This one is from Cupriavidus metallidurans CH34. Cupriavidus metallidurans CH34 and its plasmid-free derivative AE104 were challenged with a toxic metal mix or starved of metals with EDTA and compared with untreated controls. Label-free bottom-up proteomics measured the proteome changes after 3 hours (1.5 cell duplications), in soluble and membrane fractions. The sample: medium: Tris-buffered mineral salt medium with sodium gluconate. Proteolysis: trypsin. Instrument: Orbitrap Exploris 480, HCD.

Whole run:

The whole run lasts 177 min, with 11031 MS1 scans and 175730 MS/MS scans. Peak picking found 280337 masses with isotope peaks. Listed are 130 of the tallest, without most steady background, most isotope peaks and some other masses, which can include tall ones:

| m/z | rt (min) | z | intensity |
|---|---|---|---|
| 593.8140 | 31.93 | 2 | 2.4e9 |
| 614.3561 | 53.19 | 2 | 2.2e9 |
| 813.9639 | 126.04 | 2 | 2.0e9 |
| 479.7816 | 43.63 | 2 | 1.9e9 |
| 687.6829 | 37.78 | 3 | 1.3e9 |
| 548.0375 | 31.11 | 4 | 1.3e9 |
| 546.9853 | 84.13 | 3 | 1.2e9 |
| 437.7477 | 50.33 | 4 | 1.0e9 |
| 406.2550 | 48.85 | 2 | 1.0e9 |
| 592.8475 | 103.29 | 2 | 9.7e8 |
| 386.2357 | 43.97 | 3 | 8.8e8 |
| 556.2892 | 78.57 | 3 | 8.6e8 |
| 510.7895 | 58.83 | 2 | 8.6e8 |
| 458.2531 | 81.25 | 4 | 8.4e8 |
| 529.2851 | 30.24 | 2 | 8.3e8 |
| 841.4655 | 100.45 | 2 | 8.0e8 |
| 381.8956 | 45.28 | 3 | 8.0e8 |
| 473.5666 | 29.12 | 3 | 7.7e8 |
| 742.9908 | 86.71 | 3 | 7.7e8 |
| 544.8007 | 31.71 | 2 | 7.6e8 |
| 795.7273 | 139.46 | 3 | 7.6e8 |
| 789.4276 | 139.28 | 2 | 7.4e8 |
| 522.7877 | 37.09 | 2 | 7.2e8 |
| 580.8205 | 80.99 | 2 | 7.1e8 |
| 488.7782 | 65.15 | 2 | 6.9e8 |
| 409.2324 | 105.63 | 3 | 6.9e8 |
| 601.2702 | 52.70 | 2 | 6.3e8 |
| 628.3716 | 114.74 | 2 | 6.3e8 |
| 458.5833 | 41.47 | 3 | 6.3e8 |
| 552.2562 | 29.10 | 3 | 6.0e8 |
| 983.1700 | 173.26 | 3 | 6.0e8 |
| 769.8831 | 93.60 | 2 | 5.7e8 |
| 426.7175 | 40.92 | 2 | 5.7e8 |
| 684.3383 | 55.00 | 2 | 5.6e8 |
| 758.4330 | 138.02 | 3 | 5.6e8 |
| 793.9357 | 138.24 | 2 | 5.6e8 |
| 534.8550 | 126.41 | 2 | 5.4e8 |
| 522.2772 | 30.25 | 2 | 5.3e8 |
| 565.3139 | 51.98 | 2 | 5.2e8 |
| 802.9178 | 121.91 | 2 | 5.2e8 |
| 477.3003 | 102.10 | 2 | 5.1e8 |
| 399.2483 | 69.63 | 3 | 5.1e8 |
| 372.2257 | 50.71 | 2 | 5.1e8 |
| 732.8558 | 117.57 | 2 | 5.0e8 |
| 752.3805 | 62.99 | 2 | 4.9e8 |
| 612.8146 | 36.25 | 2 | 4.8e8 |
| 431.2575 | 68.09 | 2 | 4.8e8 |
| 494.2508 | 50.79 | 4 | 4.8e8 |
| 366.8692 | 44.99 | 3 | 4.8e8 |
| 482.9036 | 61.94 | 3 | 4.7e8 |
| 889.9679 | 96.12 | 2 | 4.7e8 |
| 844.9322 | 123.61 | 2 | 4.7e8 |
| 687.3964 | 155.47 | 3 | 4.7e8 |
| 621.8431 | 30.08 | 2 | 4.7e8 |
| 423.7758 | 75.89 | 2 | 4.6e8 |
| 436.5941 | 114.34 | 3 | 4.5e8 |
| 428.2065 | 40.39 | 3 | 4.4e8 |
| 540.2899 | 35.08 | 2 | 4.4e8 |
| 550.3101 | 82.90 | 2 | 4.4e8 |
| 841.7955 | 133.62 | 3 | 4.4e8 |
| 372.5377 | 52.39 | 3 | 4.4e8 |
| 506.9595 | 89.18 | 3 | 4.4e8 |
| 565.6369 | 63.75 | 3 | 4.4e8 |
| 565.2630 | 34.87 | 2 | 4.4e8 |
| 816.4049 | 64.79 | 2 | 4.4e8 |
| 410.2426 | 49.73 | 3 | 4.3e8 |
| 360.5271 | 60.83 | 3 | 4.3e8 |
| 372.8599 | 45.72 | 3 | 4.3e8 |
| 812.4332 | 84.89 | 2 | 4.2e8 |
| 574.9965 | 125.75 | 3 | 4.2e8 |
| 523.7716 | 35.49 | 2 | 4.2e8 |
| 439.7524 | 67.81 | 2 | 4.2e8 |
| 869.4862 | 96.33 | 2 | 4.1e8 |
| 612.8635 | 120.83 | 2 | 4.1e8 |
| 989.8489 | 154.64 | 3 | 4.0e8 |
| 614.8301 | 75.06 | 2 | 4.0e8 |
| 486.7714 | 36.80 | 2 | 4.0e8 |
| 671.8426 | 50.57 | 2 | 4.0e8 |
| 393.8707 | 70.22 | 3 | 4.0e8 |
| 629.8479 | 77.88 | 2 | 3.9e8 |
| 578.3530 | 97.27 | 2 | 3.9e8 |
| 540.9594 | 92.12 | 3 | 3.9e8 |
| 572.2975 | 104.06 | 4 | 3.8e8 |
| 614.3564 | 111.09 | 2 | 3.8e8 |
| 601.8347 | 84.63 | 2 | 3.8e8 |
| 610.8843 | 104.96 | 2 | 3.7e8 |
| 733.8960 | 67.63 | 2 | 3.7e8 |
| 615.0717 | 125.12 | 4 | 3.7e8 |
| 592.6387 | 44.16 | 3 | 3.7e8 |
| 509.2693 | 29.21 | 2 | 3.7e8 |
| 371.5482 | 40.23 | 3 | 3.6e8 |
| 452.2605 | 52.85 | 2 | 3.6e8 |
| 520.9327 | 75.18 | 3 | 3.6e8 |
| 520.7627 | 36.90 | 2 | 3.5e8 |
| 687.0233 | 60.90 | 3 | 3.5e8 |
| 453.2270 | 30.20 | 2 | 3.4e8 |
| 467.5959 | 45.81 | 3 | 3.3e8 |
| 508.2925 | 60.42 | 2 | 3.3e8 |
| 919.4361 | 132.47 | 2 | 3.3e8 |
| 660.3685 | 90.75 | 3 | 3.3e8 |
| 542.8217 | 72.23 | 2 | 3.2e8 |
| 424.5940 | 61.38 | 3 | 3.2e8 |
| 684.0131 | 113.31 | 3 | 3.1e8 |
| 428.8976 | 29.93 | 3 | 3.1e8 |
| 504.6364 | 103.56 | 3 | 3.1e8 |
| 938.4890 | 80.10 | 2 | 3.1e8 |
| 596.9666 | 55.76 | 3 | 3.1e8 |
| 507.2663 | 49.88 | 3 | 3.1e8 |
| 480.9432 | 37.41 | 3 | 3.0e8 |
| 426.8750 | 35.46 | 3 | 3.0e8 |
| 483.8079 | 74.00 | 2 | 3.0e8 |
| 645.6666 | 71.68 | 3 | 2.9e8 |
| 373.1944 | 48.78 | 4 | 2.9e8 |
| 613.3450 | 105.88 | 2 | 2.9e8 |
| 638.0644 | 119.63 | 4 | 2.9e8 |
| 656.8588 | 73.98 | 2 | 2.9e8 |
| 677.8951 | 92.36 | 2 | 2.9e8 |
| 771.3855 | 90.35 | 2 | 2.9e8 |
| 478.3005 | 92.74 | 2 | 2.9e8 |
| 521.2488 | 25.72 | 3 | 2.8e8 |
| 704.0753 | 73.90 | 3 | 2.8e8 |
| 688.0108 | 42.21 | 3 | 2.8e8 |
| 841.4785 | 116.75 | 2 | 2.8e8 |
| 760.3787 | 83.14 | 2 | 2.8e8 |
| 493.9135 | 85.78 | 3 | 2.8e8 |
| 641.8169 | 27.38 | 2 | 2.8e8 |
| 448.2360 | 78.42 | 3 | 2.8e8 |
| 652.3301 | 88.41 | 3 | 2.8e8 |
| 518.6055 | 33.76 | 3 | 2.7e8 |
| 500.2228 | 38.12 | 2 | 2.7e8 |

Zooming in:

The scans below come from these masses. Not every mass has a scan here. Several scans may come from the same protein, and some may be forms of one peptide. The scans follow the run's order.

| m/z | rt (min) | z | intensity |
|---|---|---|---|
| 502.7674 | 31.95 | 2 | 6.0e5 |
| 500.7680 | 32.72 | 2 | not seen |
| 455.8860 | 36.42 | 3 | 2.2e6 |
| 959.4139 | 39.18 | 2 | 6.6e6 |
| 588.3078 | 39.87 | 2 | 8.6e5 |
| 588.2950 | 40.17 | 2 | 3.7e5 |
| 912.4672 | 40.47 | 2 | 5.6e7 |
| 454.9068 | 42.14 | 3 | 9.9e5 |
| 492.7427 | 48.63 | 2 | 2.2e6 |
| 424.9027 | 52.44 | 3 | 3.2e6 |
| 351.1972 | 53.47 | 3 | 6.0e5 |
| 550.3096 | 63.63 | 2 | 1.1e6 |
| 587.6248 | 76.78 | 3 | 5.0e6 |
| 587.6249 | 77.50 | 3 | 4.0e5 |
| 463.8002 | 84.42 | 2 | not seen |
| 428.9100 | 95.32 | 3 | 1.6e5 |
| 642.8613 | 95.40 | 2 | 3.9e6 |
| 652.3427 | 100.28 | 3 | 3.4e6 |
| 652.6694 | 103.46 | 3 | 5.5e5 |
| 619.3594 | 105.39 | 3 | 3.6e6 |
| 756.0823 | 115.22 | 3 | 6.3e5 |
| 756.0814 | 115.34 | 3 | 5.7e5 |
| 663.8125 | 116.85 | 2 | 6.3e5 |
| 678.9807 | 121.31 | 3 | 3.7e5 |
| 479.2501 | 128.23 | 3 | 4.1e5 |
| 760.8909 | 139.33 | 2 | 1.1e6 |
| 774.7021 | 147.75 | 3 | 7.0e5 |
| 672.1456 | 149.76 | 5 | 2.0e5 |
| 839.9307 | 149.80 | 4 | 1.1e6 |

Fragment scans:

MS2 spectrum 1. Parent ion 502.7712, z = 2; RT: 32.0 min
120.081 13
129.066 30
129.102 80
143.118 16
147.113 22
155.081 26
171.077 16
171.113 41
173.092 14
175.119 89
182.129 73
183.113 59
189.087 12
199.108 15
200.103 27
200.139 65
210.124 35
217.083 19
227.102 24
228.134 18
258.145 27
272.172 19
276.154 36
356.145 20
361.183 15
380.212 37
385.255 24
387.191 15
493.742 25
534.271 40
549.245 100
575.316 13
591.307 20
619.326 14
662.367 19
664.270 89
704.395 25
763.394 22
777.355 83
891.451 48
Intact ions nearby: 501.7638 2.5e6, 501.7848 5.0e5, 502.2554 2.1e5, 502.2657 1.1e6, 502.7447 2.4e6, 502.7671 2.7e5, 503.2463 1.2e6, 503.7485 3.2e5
Annotation:
175.119 y1 +R
575.316 y5
763.394 y7 +ST
891.451 y9 +GA
171.113 b2 +IG
143.118 a2
Best hit: IGASTALSER (strong, 85%)
Likely interfering peptide: QVIDGMADR (2+), giving b2 228.134, y3 361.183, y5 549.245, y6 664.270, y7 777.355

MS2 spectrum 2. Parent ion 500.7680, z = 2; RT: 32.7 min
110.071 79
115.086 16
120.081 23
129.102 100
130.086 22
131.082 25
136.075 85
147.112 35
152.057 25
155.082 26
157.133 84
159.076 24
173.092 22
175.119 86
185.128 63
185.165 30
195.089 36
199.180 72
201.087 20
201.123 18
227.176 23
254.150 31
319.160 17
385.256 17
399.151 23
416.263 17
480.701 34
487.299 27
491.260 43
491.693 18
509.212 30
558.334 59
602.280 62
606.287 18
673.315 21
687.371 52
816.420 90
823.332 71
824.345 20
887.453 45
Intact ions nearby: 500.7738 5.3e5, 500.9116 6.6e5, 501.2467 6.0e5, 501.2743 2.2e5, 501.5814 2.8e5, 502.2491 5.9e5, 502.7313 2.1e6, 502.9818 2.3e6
Annotation:
147.112 y1 +K
319.160 y3 +N(deam)G
602.280 y6 +PGE
673.315 y7 +A
887.453 y9 +LT
227.176 b2 +LL
129.102 y1-H2O
130.086 y1-NH3
199.180 a2
Best hit: LLTAPGEN(deam)GK (strong, 90%)

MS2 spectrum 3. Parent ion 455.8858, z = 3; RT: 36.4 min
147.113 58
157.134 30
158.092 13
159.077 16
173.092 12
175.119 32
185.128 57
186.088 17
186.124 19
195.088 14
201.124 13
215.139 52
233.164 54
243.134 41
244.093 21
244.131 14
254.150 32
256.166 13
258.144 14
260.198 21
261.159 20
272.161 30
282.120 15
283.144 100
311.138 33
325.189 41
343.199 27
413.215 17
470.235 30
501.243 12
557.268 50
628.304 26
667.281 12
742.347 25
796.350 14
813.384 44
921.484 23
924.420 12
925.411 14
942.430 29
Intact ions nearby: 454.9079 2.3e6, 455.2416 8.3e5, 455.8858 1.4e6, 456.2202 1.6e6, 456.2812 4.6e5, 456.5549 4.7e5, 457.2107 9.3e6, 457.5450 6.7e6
Annotation:
147.113 y1 +K
413.215 y3 +HE
470.235 y4 +G
557.268 y5 +S
628.304 y6 +A
742.347 y7 +N
813.384 y8 +A
942.430 y9 +E
311.138 b2 +YF
258.144 y2-H2O
796.350 y8-NH3
924.420 y9-H2O
283.144 a2
158.092 int AN-CO
159.077 int AS
186.088 int AN
195.088 int GH
215.139 int LE-CO
233.164 int FL-CO
243.134 int LE
261.159 int FL
282.120 int SGH
Best hit: YFLEANASGHEK (very strong, 99%)

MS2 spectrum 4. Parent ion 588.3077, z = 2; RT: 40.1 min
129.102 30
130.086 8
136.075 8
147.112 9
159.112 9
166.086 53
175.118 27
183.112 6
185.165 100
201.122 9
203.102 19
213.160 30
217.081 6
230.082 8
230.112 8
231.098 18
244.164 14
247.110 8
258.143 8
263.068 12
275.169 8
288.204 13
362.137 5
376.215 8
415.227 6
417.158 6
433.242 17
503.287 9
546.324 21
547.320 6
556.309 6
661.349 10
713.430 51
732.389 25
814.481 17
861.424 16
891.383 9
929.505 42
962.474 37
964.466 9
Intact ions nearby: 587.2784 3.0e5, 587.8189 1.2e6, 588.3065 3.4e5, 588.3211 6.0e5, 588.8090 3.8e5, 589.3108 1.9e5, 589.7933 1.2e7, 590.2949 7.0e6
Annotation:
175.118 y1 +R
503.287 y4 +TVQ
713.430 y6 +PL
814.481 y7 +T
929.505 y8 +D
247.110 b2 +VM(ox)
362.137 b3 +D
183.112 b2-CH4SO
556.309 precursor-CH4SO²⁺
Best hit: VM(ox)DTPLTVQR (very strong, 99%)
Likely interfering peptide: LVTEADLGTQK (2+), giving y1 147.112, b2 213.160, y2 275.169, y3 376.215, y4 433.242, y5 546.324, y6 661.349, y7 732.389, y8 861.424, y9 962.474

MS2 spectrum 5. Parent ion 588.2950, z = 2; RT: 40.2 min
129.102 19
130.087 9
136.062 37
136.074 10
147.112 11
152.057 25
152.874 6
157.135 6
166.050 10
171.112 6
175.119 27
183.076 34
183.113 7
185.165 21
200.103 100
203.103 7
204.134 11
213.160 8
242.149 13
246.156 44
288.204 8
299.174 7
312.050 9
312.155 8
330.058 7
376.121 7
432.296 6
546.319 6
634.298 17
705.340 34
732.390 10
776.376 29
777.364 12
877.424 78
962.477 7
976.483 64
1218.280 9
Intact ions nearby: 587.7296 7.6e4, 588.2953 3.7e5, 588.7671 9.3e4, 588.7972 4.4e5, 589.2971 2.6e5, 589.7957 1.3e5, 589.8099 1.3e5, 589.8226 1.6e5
Annotation:
175.119 y1 +R
246.156 y2 +A
634.298 y5 +LC(cam)D
705.340 y6 +A
776.376 y7 +A
877.424 y8 +T
976.483 y9 +V
200.103 b2 +AQ
299.174 b3 +V
183.076 b2-NH3
Best hit: AQVTAALC(cam)DAR (very strong, 99%)

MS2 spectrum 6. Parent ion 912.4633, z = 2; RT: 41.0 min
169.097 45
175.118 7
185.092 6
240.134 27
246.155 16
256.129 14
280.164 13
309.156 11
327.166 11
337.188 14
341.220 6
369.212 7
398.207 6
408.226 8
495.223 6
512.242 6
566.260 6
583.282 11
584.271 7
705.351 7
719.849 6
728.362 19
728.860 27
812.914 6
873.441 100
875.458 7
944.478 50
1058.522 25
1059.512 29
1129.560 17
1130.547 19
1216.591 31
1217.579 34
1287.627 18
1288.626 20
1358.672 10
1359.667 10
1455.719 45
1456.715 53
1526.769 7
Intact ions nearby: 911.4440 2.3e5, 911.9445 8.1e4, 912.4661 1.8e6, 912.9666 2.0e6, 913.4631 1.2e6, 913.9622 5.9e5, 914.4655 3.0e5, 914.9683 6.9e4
Annotation:
175.118 y1 +R
1288.626 y11
1359.667 y12 +A
1456.715 y13 +P
728.860 y13²⁺
240.134 b3 +AAP
944.478 b10
1059.512 b11 +D
719.849 y13-H2O²⁺
Best hit: AAPQPATAHVDTFARDR (moderate, 80%)

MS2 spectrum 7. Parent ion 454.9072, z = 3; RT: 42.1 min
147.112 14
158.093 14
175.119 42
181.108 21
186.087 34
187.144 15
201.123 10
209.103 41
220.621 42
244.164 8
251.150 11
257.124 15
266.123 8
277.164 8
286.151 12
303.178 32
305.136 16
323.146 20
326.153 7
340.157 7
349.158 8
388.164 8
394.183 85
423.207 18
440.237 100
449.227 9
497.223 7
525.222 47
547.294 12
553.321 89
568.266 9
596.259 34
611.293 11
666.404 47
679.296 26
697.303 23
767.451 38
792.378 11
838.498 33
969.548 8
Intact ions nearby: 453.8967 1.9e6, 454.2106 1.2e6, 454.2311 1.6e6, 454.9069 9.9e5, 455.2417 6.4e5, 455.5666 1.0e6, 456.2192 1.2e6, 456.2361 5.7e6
Annotation:
175.119 y1 +R
303.178 y2 +Q
440.237 y3 +H
220.621 y3²⁺
553.321 y4 +L
277.164 y4²⁺
666.404 y5 +L
767.451 y6 +T
209.103 b2 +HA
323.146 b3 +N
394.183 b4 +A
525.222 b5 +M
596.259 b6 +A
697.303 b7 +T
349.158 b7²⁺
158.093 y1-NH3
286.151 y2-NH3
423.207 y3-NH3
305.136 b3-H2O
679.296 b7-H2O
792.378 b8-H2O
181.108 a2
568.266 a6
449.227 precursor-NH3³⁺
186.087 int AN
251.150 int LH
257.124 int ANA
266.123 int HQ
388.164 int ANAM
Best hit: HANAMATLLHQR (very strong, 99%)

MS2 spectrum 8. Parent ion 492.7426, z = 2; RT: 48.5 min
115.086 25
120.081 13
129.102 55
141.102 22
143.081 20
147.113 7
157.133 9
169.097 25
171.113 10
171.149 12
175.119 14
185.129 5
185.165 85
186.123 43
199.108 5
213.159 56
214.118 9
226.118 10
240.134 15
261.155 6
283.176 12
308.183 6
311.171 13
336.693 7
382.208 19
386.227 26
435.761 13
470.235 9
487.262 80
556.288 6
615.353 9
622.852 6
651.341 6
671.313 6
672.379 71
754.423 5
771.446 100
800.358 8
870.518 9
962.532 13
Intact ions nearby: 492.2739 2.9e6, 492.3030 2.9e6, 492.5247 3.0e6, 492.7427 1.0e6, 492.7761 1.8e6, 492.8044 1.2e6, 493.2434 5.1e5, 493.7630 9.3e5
Annotation:
175.119 y1 +R
556.288 y4 +FAY
671.313 y5 +D
800.358 y6 +E
185.129 b2 +LA
157.133 a2
120.081 immonium F
Best hit: LAEDFAYR (strong, 90%)

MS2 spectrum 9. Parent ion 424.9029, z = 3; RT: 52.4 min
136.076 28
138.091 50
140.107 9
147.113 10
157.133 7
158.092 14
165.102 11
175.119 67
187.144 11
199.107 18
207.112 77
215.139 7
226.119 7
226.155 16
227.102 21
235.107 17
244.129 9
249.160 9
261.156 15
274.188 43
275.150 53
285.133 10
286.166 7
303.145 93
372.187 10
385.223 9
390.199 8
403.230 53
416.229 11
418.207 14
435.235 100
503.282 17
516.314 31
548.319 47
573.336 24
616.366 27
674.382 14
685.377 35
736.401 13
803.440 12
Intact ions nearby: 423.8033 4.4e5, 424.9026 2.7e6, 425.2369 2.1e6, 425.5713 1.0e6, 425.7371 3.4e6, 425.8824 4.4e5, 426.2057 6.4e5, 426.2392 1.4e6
Annotation:
175.119 y1 +R
274.188 y2 +V
403.230 y3 +E
516.314 y4 +I
674.382 y6 +GT
226.155 b2 +PK
158.092 y1-NH3
385.223 y3-H2O
803.440 y7-H2O
Best hit: PKPEFGTIEVR (very strong, 98%)

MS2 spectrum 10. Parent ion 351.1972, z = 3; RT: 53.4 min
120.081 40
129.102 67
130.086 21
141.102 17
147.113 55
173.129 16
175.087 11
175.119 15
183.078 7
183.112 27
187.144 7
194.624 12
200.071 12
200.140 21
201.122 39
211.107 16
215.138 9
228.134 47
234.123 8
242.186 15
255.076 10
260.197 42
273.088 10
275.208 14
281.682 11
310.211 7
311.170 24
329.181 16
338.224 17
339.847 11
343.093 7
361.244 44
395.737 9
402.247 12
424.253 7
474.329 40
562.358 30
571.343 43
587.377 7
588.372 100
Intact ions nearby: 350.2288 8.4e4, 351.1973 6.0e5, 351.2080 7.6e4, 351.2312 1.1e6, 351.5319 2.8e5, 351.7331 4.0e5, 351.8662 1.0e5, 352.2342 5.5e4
Annotation:
147.113 y1 +K
275.208 y2 +K
562.358 y5 +SSL
281.682 y5²⁺
338.224 y6²⁺ +L
395.737 y7²⁺ +D
129.102 y1-H2O
130.086 y1-NH3
234.123 a2
120.081 immonium F
Best hit: NFDLSSLKK (strong, 90%)

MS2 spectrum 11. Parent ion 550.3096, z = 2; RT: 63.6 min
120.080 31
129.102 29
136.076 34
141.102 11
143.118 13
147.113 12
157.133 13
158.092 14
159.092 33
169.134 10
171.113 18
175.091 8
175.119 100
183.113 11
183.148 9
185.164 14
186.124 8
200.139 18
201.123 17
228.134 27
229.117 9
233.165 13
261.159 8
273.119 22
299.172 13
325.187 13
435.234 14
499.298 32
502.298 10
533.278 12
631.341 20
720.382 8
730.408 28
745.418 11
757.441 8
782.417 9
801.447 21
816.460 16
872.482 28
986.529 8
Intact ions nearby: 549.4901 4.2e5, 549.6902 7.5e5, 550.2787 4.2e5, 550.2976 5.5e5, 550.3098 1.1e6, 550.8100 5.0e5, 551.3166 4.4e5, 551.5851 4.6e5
Annotation:
175.119 y1 +R
502.298 y4 +LVD
631.341 y5 +E
730.408 y6 +V
801.447 y7 +A
872.482 y8 +A
986.529 y9 +N
228.134 b2 +LN
299.172 b3 +A
158.092 y1-NH3
273.119 y2-NH3
200.139 a2
143.118 int AV-CO
171.113 int AV
201.123 int VE-CO
229.117 int VE
Best hit: LNAAVELVDR (very strong, 99%)

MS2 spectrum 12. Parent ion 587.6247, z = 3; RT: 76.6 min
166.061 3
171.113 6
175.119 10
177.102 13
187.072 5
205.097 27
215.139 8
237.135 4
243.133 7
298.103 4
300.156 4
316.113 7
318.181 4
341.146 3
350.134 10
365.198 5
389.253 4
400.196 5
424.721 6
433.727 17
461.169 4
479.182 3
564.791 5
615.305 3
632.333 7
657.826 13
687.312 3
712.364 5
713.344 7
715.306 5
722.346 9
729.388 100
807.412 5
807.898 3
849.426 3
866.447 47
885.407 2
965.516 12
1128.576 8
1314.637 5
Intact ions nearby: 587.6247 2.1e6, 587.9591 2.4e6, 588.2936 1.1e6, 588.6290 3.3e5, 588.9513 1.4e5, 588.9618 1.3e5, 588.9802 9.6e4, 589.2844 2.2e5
Annotation:
175.119 y1 +R
389.253 y3 +LT
632.333 y5 +NE
729.388 y6 +P
365.198 y6²⁺
866.447 y7 +H
433.727 y7²⁺
965.516 y8 +V
1128.576 y9 +Y
564.791 y9²⁺
1314.637 y11 +GE
657.826 y11²⁺
722.346 y12²⁺ +E
205.097 b2 +FG
318.181 b3 +L
615.305 y5-NH3
712.364 y6-NH3
849.426 y7-NH3
424.721 y7-H2O²⁺
713.344 y12-H2O²⁺
177.102 a2
171.113 int GL
187.072 int EG
215.139 int LT
237.135 int VH
243.133 int LE
298.103 int EGE-H2O
300.156 int GLE
316.113 int EGE
341.146 int PNE
350.134 int GEY
400.196 int YVH
Best hit: FGLEGEYVHPNELTR (very strong, 99%)

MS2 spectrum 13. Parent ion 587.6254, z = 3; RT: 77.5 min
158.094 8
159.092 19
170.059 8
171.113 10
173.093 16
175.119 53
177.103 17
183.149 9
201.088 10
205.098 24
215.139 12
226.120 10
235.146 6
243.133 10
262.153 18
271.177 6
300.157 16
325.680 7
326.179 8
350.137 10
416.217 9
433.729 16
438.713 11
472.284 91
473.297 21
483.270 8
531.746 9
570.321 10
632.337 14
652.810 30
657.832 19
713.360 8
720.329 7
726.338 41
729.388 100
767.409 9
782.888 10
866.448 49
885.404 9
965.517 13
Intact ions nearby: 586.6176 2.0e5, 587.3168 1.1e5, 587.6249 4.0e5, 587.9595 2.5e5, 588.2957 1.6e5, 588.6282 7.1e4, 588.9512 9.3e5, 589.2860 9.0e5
The same precursor as scan 12. The peaks in common include scan 12's b2, y1, y5, y6, y7, y7²⁺, y8 and y11²⁺.
Annotation:
175.119 y1 +R
632.337 y5
729.388 y6 +P
866.448 y7 +H
433.729 y7²⁺
965.517 y8 +V
483.270 y8²⁺
657.832 y11²⁺ +GEY
205.098 b2 +FG
158.094 y1-NH3
177.103 a2
171.113 int GL
215.139 int LT
243.133 int LE
300.157 int GLE
350.137 int GEY
Best hit: FGLEGEYVHPNELTR (very strong, 99%)

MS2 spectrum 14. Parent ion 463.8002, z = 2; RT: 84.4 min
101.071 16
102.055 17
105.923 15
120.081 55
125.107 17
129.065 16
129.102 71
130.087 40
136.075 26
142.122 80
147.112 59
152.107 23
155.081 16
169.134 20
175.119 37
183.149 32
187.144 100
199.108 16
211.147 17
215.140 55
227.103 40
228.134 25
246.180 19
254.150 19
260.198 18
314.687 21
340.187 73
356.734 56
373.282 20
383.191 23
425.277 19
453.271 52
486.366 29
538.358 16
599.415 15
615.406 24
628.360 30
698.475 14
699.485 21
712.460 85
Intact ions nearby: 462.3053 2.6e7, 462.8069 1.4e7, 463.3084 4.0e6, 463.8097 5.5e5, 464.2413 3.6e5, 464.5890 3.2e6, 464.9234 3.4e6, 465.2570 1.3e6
Annotation:
147.112 y1 +K
260.198 y2 +L
373.282 y3 +L
486.366 y4 +L
615.406 y5 +E
712.460 y6 +P
356.734 y6²⁺
215.140 b2 +LT
129.102 y1-H2O
130.087 y1-NH3
187.144 a2
340.187 int PEL
453.271 int PELL
102.055 immonium E
Best hit: LTPELLLK (very strong, 99%)

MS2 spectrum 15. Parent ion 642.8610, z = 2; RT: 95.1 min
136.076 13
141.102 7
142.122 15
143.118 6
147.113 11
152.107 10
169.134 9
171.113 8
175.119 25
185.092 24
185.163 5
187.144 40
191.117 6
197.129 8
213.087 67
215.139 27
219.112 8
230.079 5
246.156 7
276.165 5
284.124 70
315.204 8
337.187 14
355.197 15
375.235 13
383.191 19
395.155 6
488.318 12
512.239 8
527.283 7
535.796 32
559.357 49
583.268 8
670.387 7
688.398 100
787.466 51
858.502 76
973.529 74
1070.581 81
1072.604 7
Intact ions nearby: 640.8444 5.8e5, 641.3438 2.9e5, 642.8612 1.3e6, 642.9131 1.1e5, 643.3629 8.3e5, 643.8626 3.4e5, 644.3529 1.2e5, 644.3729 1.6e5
Annotation:
175.119 y1 +R
276.165 y2 +T
375.235 y3 +V
488.318 y4 +L
559.357 y5 +A
688.398 y6 +E
787.466 y7 +V
858.502 y8 +A
973.529 y9 +D
1070.581 y10 +P
535.796 y10²⁺
215.139 b2 +LT
670.387 y6-H2O
527.283 y10-NH3²⁺
197.129 b2-H2O
187.144 a2
143.118 int AV-CO
171.113 int AV
185.092 int PD-CO
213.087 int PD
284.124 int PDA
383.191 int PDAV
583.268 int PDAVEA
Best hit: LTPDAVEALVTR (very strong, 99%)

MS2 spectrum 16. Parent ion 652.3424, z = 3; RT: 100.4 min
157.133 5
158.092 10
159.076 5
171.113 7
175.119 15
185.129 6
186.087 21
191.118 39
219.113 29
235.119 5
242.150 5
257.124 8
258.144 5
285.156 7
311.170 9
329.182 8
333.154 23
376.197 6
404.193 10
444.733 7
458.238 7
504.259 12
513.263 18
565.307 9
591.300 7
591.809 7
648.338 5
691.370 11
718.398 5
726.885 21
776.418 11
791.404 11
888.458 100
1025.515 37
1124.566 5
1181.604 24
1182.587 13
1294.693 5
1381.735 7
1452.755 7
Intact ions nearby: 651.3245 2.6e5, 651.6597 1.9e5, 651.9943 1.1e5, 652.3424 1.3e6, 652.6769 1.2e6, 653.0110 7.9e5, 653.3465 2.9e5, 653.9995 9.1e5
Annotation:
175.119 y1 +R
791.404 y6
888.458 y7 +P
444.733 y7²⁺
1025.515 y8 +H
513.263 y8²⁺
1181.604 y10 +GV
591.300 y10²⁺
1294.693 y11 +L
1381.735 y12 +S
691.370 y12²⁺
1452.755 y13 +A
726.885 y13²⁺
776.418 y14²⁺ +V
219.113 b2 +FA
333.154 b3 +N
404.193 b4 +A
158.092 y1-NH3
504.259 y8-H2O²⁺
191.118 a2
376.197 a4
159.076 int AS
171.113 int AV
186.087 int AN
235.119 int HP
242.150 int AVA
257.124 int ANA
258.144 int VAS
285.156 int NAV
329.182 int AVAS
Best hit: FANAVASLGVHPSEITWR (very strong, 99%)

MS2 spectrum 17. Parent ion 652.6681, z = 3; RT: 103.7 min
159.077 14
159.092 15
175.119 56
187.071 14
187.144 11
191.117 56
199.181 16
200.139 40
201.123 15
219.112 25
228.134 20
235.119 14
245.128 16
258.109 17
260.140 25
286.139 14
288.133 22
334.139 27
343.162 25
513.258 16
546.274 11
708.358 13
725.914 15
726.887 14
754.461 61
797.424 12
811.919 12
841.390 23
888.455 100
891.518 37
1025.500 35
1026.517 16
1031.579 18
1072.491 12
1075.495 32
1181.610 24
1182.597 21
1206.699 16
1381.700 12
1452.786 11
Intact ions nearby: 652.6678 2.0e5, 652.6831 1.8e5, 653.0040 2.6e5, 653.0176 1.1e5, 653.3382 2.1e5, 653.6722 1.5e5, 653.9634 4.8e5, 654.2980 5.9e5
Relative to scan 16, the neutral mass is about 0.98 Da heavier. Recurring here: scan 16's b2, y1, y7, y8, y8²⁺, y10, y13 and y13²⁺. Shifted by that mass: that scan's b3 to 334.139.
Annotation:
175.119 y1 +R
888.455 y7
1025.500 y8 +H
513.258 y8²⁺
1181.610 y10 +GV
1452.786 y13 +ASL
726.887 y13²⁺
219.112 b2 +FA
334.139 b3 +N(deam)
1381.700 b14
191.117 a2
159.077 int AS
187.071 int AN(deam)
201.123 int SL
235.119 int HP
258.109 int AN(deam)A
260.140 int TW-CO
286.139 int N(deam)AV
288.133 int TW
159.092 immonium W
Best hit: FAN(deam)AVASLGVHPSEITWR (strong, 85%)

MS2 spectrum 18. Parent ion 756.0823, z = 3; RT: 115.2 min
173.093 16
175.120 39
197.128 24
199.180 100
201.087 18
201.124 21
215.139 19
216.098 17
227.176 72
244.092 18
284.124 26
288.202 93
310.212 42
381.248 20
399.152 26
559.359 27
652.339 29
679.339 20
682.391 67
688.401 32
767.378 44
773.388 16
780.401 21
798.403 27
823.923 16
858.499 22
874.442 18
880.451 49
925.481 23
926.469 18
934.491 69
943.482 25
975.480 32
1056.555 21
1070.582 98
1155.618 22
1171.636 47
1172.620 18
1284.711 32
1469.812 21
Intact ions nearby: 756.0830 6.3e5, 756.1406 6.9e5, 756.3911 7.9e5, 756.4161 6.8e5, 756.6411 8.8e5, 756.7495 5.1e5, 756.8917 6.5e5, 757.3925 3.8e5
Relative to scan 15, this peptide measures about 981.52 Da heavier. Recurring here: scan 15's y1, y5, y6, y8 and y10. Shifted by that mass: scan 15's y4 to 1469.812 (y14 here).
Annotation:
175.120 y1 +R
559.359 y5
688.401 y6 +E
858.499 y8 +AV
1070.582 y10 +PD
1171.636 y11 +T
1284.711 y12 +L
1469.812 y14 +GK
934.491 y18²⁺
227.176 b2 +LL
925.481 y18-H2O²⁺
310.212 b3-H2O
381.248 b4-H2O
199.180 a2
173.093 int TA
197.128 int LT-H2O
201.087 int EA
201.124 int VT
215.139 int LT
284.124 int PGE
399.152 int PGEN(deam)
Best hit: LLTAPGEN(deam)GKLTPDAVEALVTR (moderate, 80%)

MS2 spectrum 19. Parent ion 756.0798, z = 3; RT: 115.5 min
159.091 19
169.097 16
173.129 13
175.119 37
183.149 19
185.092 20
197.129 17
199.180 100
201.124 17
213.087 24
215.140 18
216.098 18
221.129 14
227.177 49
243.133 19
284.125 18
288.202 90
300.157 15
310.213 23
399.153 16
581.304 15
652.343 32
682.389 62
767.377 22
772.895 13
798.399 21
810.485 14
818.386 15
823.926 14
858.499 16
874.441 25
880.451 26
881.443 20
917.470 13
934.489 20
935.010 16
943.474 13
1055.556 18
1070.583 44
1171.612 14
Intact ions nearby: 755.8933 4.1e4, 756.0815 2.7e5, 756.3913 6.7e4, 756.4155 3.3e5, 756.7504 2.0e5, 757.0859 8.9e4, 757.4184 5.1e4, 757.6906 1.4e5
Relative to scan 15, the neutral mass is about 981.51 Da heavier. The peaks in common include that scan's y1, y8 and y10.
Annotation:
175.119 y1 +R
858.499 y8
1070.583 y10 +PD
1171.612 y11 +T
934.489 y18²⁺
227.177 b2 +LL
682.389 b7
310.213 b3-H2O
881.443 b18-NH3²⁺
199.180 a2
284.125 int PGE
300.157 int AVE
399.153 int PGEN(deam)
Best hit: LLTAPGEN(deam)GKLTPDAVEALVTR (moderate, 65%)

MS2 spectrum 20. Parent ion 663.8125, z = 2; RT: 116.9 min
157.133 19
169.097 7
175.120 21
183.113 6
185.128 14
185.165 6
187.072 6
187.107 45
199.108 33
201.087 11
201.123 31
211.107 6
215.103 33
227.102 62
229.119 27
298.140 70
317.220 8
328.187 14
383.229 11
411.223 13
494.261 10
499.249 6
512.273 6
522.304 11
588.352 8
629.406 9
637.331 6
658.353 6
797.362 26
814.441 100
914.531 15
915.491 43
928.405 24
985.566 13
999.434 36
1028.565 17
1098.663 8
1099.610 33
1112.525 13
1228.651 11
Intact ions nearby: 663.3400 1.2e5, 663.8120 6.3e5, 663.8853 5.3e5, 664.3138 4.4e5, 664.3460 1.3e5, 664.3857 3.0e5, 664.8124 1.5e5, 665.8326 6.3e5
Annotation:
175.120 y1 +R
522.304 y4 +LFS
637.331 y5 +D
797.362 y6 +C(cam)
928.405 y7 +M
999.434 y8 +A
1112.525 y9 +L
215.103 b2 +DV
328.187 b3 +L
187.107 a2
Best hit: DVLAMC(cam)DLFSR (very strong, 99%)

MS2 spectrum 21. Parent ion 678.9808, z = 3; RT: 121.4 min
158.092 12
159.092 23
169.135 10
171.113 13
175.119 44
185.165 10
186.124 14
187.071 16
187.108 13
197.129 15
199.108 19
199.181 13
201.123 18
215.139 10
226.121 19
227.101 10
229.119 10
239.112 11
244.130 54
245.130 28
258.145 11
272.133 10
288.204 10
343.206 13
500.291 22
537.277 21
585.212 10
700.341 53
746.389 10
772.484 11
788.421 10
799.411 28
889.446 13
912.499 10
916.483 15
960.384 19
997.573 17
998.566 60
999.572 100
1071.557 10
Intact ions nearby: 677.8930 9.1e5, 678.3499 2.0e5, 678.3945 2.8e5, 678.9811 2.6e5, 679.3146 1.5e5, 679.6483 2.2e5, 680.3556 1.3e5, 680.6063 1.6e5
Annotation:
175.119 y1 +R
537.277 y4 +TFN
700.341 y5 +Y
799.411 y6 +V
912.499 y7 +L
245.130 b2 +PF
960.384 b8
158.092 y1-NH3
272.133 y2-NH3
Best hit: PFMPQEDDYLVYTFNR (strong, 90%)

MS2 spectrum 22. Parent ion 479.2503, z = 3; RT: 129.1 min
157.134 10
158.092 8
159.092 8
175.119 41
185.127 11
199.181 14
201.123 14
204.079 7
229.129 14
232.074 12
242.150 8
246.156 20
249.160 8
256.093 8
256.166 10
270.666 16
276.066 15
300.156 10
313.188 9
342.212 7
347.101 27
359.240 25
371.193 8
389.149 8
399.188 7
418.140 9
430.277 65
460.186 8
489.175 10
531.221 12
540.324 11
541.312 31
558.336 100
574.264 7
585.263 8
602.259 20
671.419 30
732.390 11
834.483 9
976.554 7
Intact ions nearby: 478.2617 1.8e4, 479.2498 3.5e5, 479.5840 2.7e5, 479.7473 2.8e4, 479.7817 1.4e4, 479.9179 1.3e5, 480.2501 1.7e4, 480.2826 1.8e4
Annotation:
175.119 y1 +R
246.156 y2 +A
359.240 y3 +L
430.277 y4 +A
558.336 y5 +Q
671.419 y6 +I
834.483 y7 +Y
976.554 y9 +AA
232.074 b2 +AC(cam)
347.101 b3 +D
460.186 b4 +I
531.221 b5 +A
602.259 b6 +A
158.092 y1-NH3
229.129 y2-NH3
342.212 y3-NH3
541.312 y5-NH3
204.079 a2
574.264 a6
157.134 int IA-CO
185.127 int IA
242.150 int IQ
256.166 int IAA
276.066 int C(cam)D
300.156 int DIA
313.188 int IQA
371.193 int DIAA
389.149 int C(cam)DI
Best hit: AC(cam)DIAAYIQALAR (very strong, 99%)

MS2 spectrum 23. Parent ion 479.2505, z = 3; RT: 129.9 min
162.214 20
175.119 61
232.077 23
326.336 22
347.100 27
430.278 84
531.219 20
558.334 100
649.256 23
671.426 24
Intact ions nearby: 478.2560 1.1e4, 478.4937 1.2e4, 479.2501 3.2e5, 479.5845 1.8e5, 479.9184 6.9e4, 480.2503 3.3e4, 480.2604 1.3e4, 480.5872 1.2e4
The same precursor as scan 22. Recurring here: scan 22's b2, b3, b5, y1, y4, y5 and y6.
Annotation:
175.119 y1 +R
430.278 y4 +ALA
558.334 y5 +Q
671.426 y6 +I
232.077 b2 +AC(cam)
347.100 b3 +D
531.219 b5 +IA
Best hit: AC(cam)DIAAYIQALAR (very strong, 99%)

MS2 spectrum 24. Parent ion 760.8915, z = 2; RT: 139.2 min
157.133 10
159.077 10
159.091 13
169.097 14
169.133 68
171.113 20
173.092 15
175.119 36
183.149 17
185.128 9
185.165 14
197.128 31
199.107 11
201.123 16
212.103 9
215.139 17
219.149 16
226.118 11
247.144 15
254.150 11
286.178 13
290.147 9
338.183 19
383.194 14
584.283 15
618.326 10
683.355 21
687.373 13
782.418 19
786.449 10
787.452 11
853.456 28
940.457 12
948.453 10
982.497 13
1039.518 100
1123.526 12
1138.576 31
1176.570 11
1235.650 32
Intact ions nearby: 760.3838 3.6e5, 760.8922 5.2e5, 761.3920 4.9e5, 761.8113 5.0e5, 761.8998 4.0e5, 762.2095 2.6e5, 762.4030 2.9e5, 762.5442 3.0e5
Annotation:
175.119 y1 +R
290.147 y2 +D
584.283 y4 +FF
683.355 y5 +V
782.418 y6 +V
853.456 y7 +A
982.497 y8 +E
1039.518 y9 +G
1138.576 y10 +V
1235.650 y11 +P
618.326 y11²⁺
383.194 b4
169.133 int PV-CO
171.113 int GL
197.128 int PV
219.149 int VF-CO
247.144 int VF
254.150 int PVG
Best hit: N(deam)GLPVGEAVVFFDR (strong, 95%)

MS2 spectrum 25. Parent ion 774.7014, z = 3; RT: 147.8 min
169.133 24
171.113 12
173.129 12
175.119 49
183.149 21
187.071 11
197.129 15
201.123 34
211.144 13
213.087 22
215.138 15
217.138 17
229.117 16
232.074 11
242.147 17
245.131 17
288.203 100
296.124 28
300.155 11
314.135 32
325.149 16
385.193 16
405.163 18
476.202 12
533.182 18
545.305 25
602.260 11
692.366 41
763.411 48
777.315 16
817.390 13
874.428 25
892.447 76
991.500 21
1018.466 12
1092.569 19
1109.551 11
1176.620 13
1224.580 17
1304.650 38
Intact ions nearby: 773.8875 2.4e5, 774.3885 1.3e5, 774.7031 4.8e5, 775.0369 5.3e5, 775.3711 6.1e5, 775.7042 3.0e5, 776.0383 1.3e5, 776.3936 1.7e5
Annotation:
175.119 y1 +R
288.203 y2 +I
545.305 y5 +AAD
692.366 y6 +F
763.411 y7 +A
892.447 y8 +E
1092.569 y10 +TV
1304.650 y12 +PD
245.131 b2 +LM
405.163 b3 +C(cam)
476.202 b4 +A
777.315 b6 +WD
1018.466 b8 +LQ
874.428 y8-H2O
217.138 a2
173.129 int TV-CO
187.071 int AD
201.123 int TV
213.087 int PD
229.117 int DL
232.074 int C(cam)A
296.124 int PDT-H2O
300.155 int VEA
314.135 int PDT
533.182 int C(cam)AWD
Best hit: LMC(cam)AWDLQPDTVEAFAADIR (very strong, 99%)

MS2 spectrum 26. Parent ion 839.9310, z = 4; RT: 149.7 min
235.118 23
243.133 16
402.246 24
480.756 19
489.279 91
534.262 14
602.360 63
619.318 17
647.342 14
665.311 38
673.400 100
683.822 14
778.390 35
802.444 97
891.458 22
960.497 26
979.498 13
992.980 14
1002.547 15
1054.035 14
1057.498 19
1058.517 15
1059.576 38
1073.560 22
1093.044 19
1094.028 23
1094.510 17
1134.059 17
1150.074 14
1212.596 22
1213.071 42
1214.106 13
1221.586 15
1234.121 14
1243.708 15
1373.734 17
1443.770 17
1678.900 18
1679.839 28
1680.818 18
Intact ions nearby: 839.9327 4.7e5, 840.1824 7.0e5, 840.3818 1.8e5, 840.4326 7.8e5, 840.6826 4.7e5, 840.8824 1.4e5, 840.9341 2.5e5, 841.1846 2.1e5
Annotation:
402.246 y3 +NIR
489.279 y4 +S
602.360 y5 +L
673.400 y6 +A
802.444 y7 +E
1002.547 y9 +SL
1059.576 y10 +G
1243.708 y12 +AL
1443.770 y14 +AE
960.497 y18²⁺
665.311 b6
778.390 b7 +I
891.458 b8 +L
683.822 b12²⁺
1679.839 b15 +ALE
992.980 b18²⁺ +PHA
1057.498 b19²⁺ +E
1093.044 b20²⁺ +A
1221.586 b23²⁺ +LGS
480.756 b9-H2O²⁺
1073.560 b10-H2O
1212.596 b23-H2O²⁺
235.118 int PH
243.133 int LE
534.262 int PIADH
619.318 int PHAEAL
Best hit: MPIADHILSIC(cam)DALEPHAEALGSLEALSNIR (very strong, 99%)

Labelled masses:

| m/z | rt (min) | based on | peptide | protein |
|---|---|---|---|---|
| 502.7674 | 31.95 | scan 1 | IGASTALSER | Acid-CoA ligase (Q1LL99) |
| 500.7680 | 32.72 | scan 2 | LLTAPGEN(deam)GK | ltaA |
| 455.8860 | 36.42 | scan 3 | YFLEANASGHEK | ltaA |
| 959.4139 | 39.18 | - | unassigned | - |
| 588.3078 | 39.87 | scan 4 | VM(ox)DTPLTVQR | Rmet_3485 |
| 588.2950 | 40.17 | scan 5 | AQVTAALC(cam)DAR | Acid-CoA ligase (Q1LL99) |
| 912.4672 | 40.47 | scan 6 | AAPQPATAHVDTFARDR (uncertain) | Acid-CoA ligase (Q1LL99), if the peptide is right |
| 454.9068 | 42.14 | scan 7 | HANAMATLLHQR | ltaA |
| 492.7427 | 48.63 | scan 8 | LAEDFAYR | ltaA |
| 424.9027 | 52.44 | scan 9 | PKPEFGTIEVR | Rmet_3485 |
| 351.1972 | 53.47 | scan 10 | NFDLSSLKK | Acid-CoA ligase (Q1LL99) |
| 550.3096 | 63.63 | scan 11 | LNAAVELVDR | Acid-CoA ligase (Q1LL99) |
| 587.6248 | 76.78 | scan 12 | FGLEGEYVHPNELTR | Rmet_3485 |
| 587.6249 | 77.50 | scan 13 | FGLEGEYVHPNELTR | Rmet_3485 |
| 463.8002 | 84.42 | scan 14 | LTPELLLK | Acid-CoA ligase (Q1LL99) |
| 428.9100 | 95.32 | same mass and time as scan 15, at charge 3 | LTPDAVEALVTR | ltaA |
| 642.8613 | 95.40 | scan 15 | LTPDAVEALVTR | ltaA |
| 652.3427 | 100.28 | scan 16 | FANAVASLGVHPSEITWR | ltaA |
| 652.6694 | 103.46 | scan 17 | FAN(deam)AVASLGVHPSEITWR | ltaA |
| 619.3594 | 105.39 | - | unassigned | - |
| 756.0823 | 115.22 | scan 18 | LLTAPGEN(deam)GKLTPDAVEALVTR (uncertain) | ltaA, if the peptide is right |
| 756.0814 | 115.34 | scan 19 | LLTAPGEN(deam)GKLTPDAVEALVTR (uncertain) | ltaA, if the peptide is right |
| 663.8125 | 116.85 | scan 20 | DVLAMC(cam)DLFSR | Acid-CoA ligase (Q1LL99) |
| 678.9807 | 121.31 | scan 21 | PFMPQEDDYLVYTFNR | Rmet_3485 |
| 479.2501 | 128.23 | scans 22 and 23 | AC(cam)DIAAYIQALAR | Rmet_3485 |
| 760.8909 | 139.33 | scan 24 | N(deam)GLPVGEAVVFFDR | ltaA |
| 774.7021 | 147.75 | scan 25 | LMC(cam)AWDLQPDTVEAFAADIR | ltaA |
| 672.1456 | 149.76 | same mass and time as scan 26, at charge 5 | MPIADHILSIC(cam)DALEPHAEALGSLEALSNIR | Rmet_3485 |
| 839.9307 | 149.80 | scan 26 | MPIADHILSIC(cam)DALEPHAEALGSLEALSNIR | Rmet_3485 |

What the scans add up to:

- Scans 1, 5, 10, 11, 14 and 20: 6 peptides of Acid-CoA ligase (Rmet_2198, Q1LL99). These scans cover residues 40-49, 143-153, 230-240, 273-290 and 316-324 of its 553 residues. Scan 6 may belong here too.
- Scans 2, 3, 7, 8, 15, 16, 17, 24 and 25: 8 peptides of L-threonine aldolase (ltaA, Q1LQ81). These scans cover residues 26-37, 111-132, 182-199, 212-225, 227-234, 267-278 and 326-345 of its 350 residues. Scans 18 and 19 may belong here too.
- Scans 4, 9, 12, 13, 21, 22, 23 and 26: 6 peptides of Putative glutamate--cysteine ligase 2 (Rmet_3485, Q1LHL9). These scans cover residues 229-262, 269-284 and 290-335 of its 372 residues.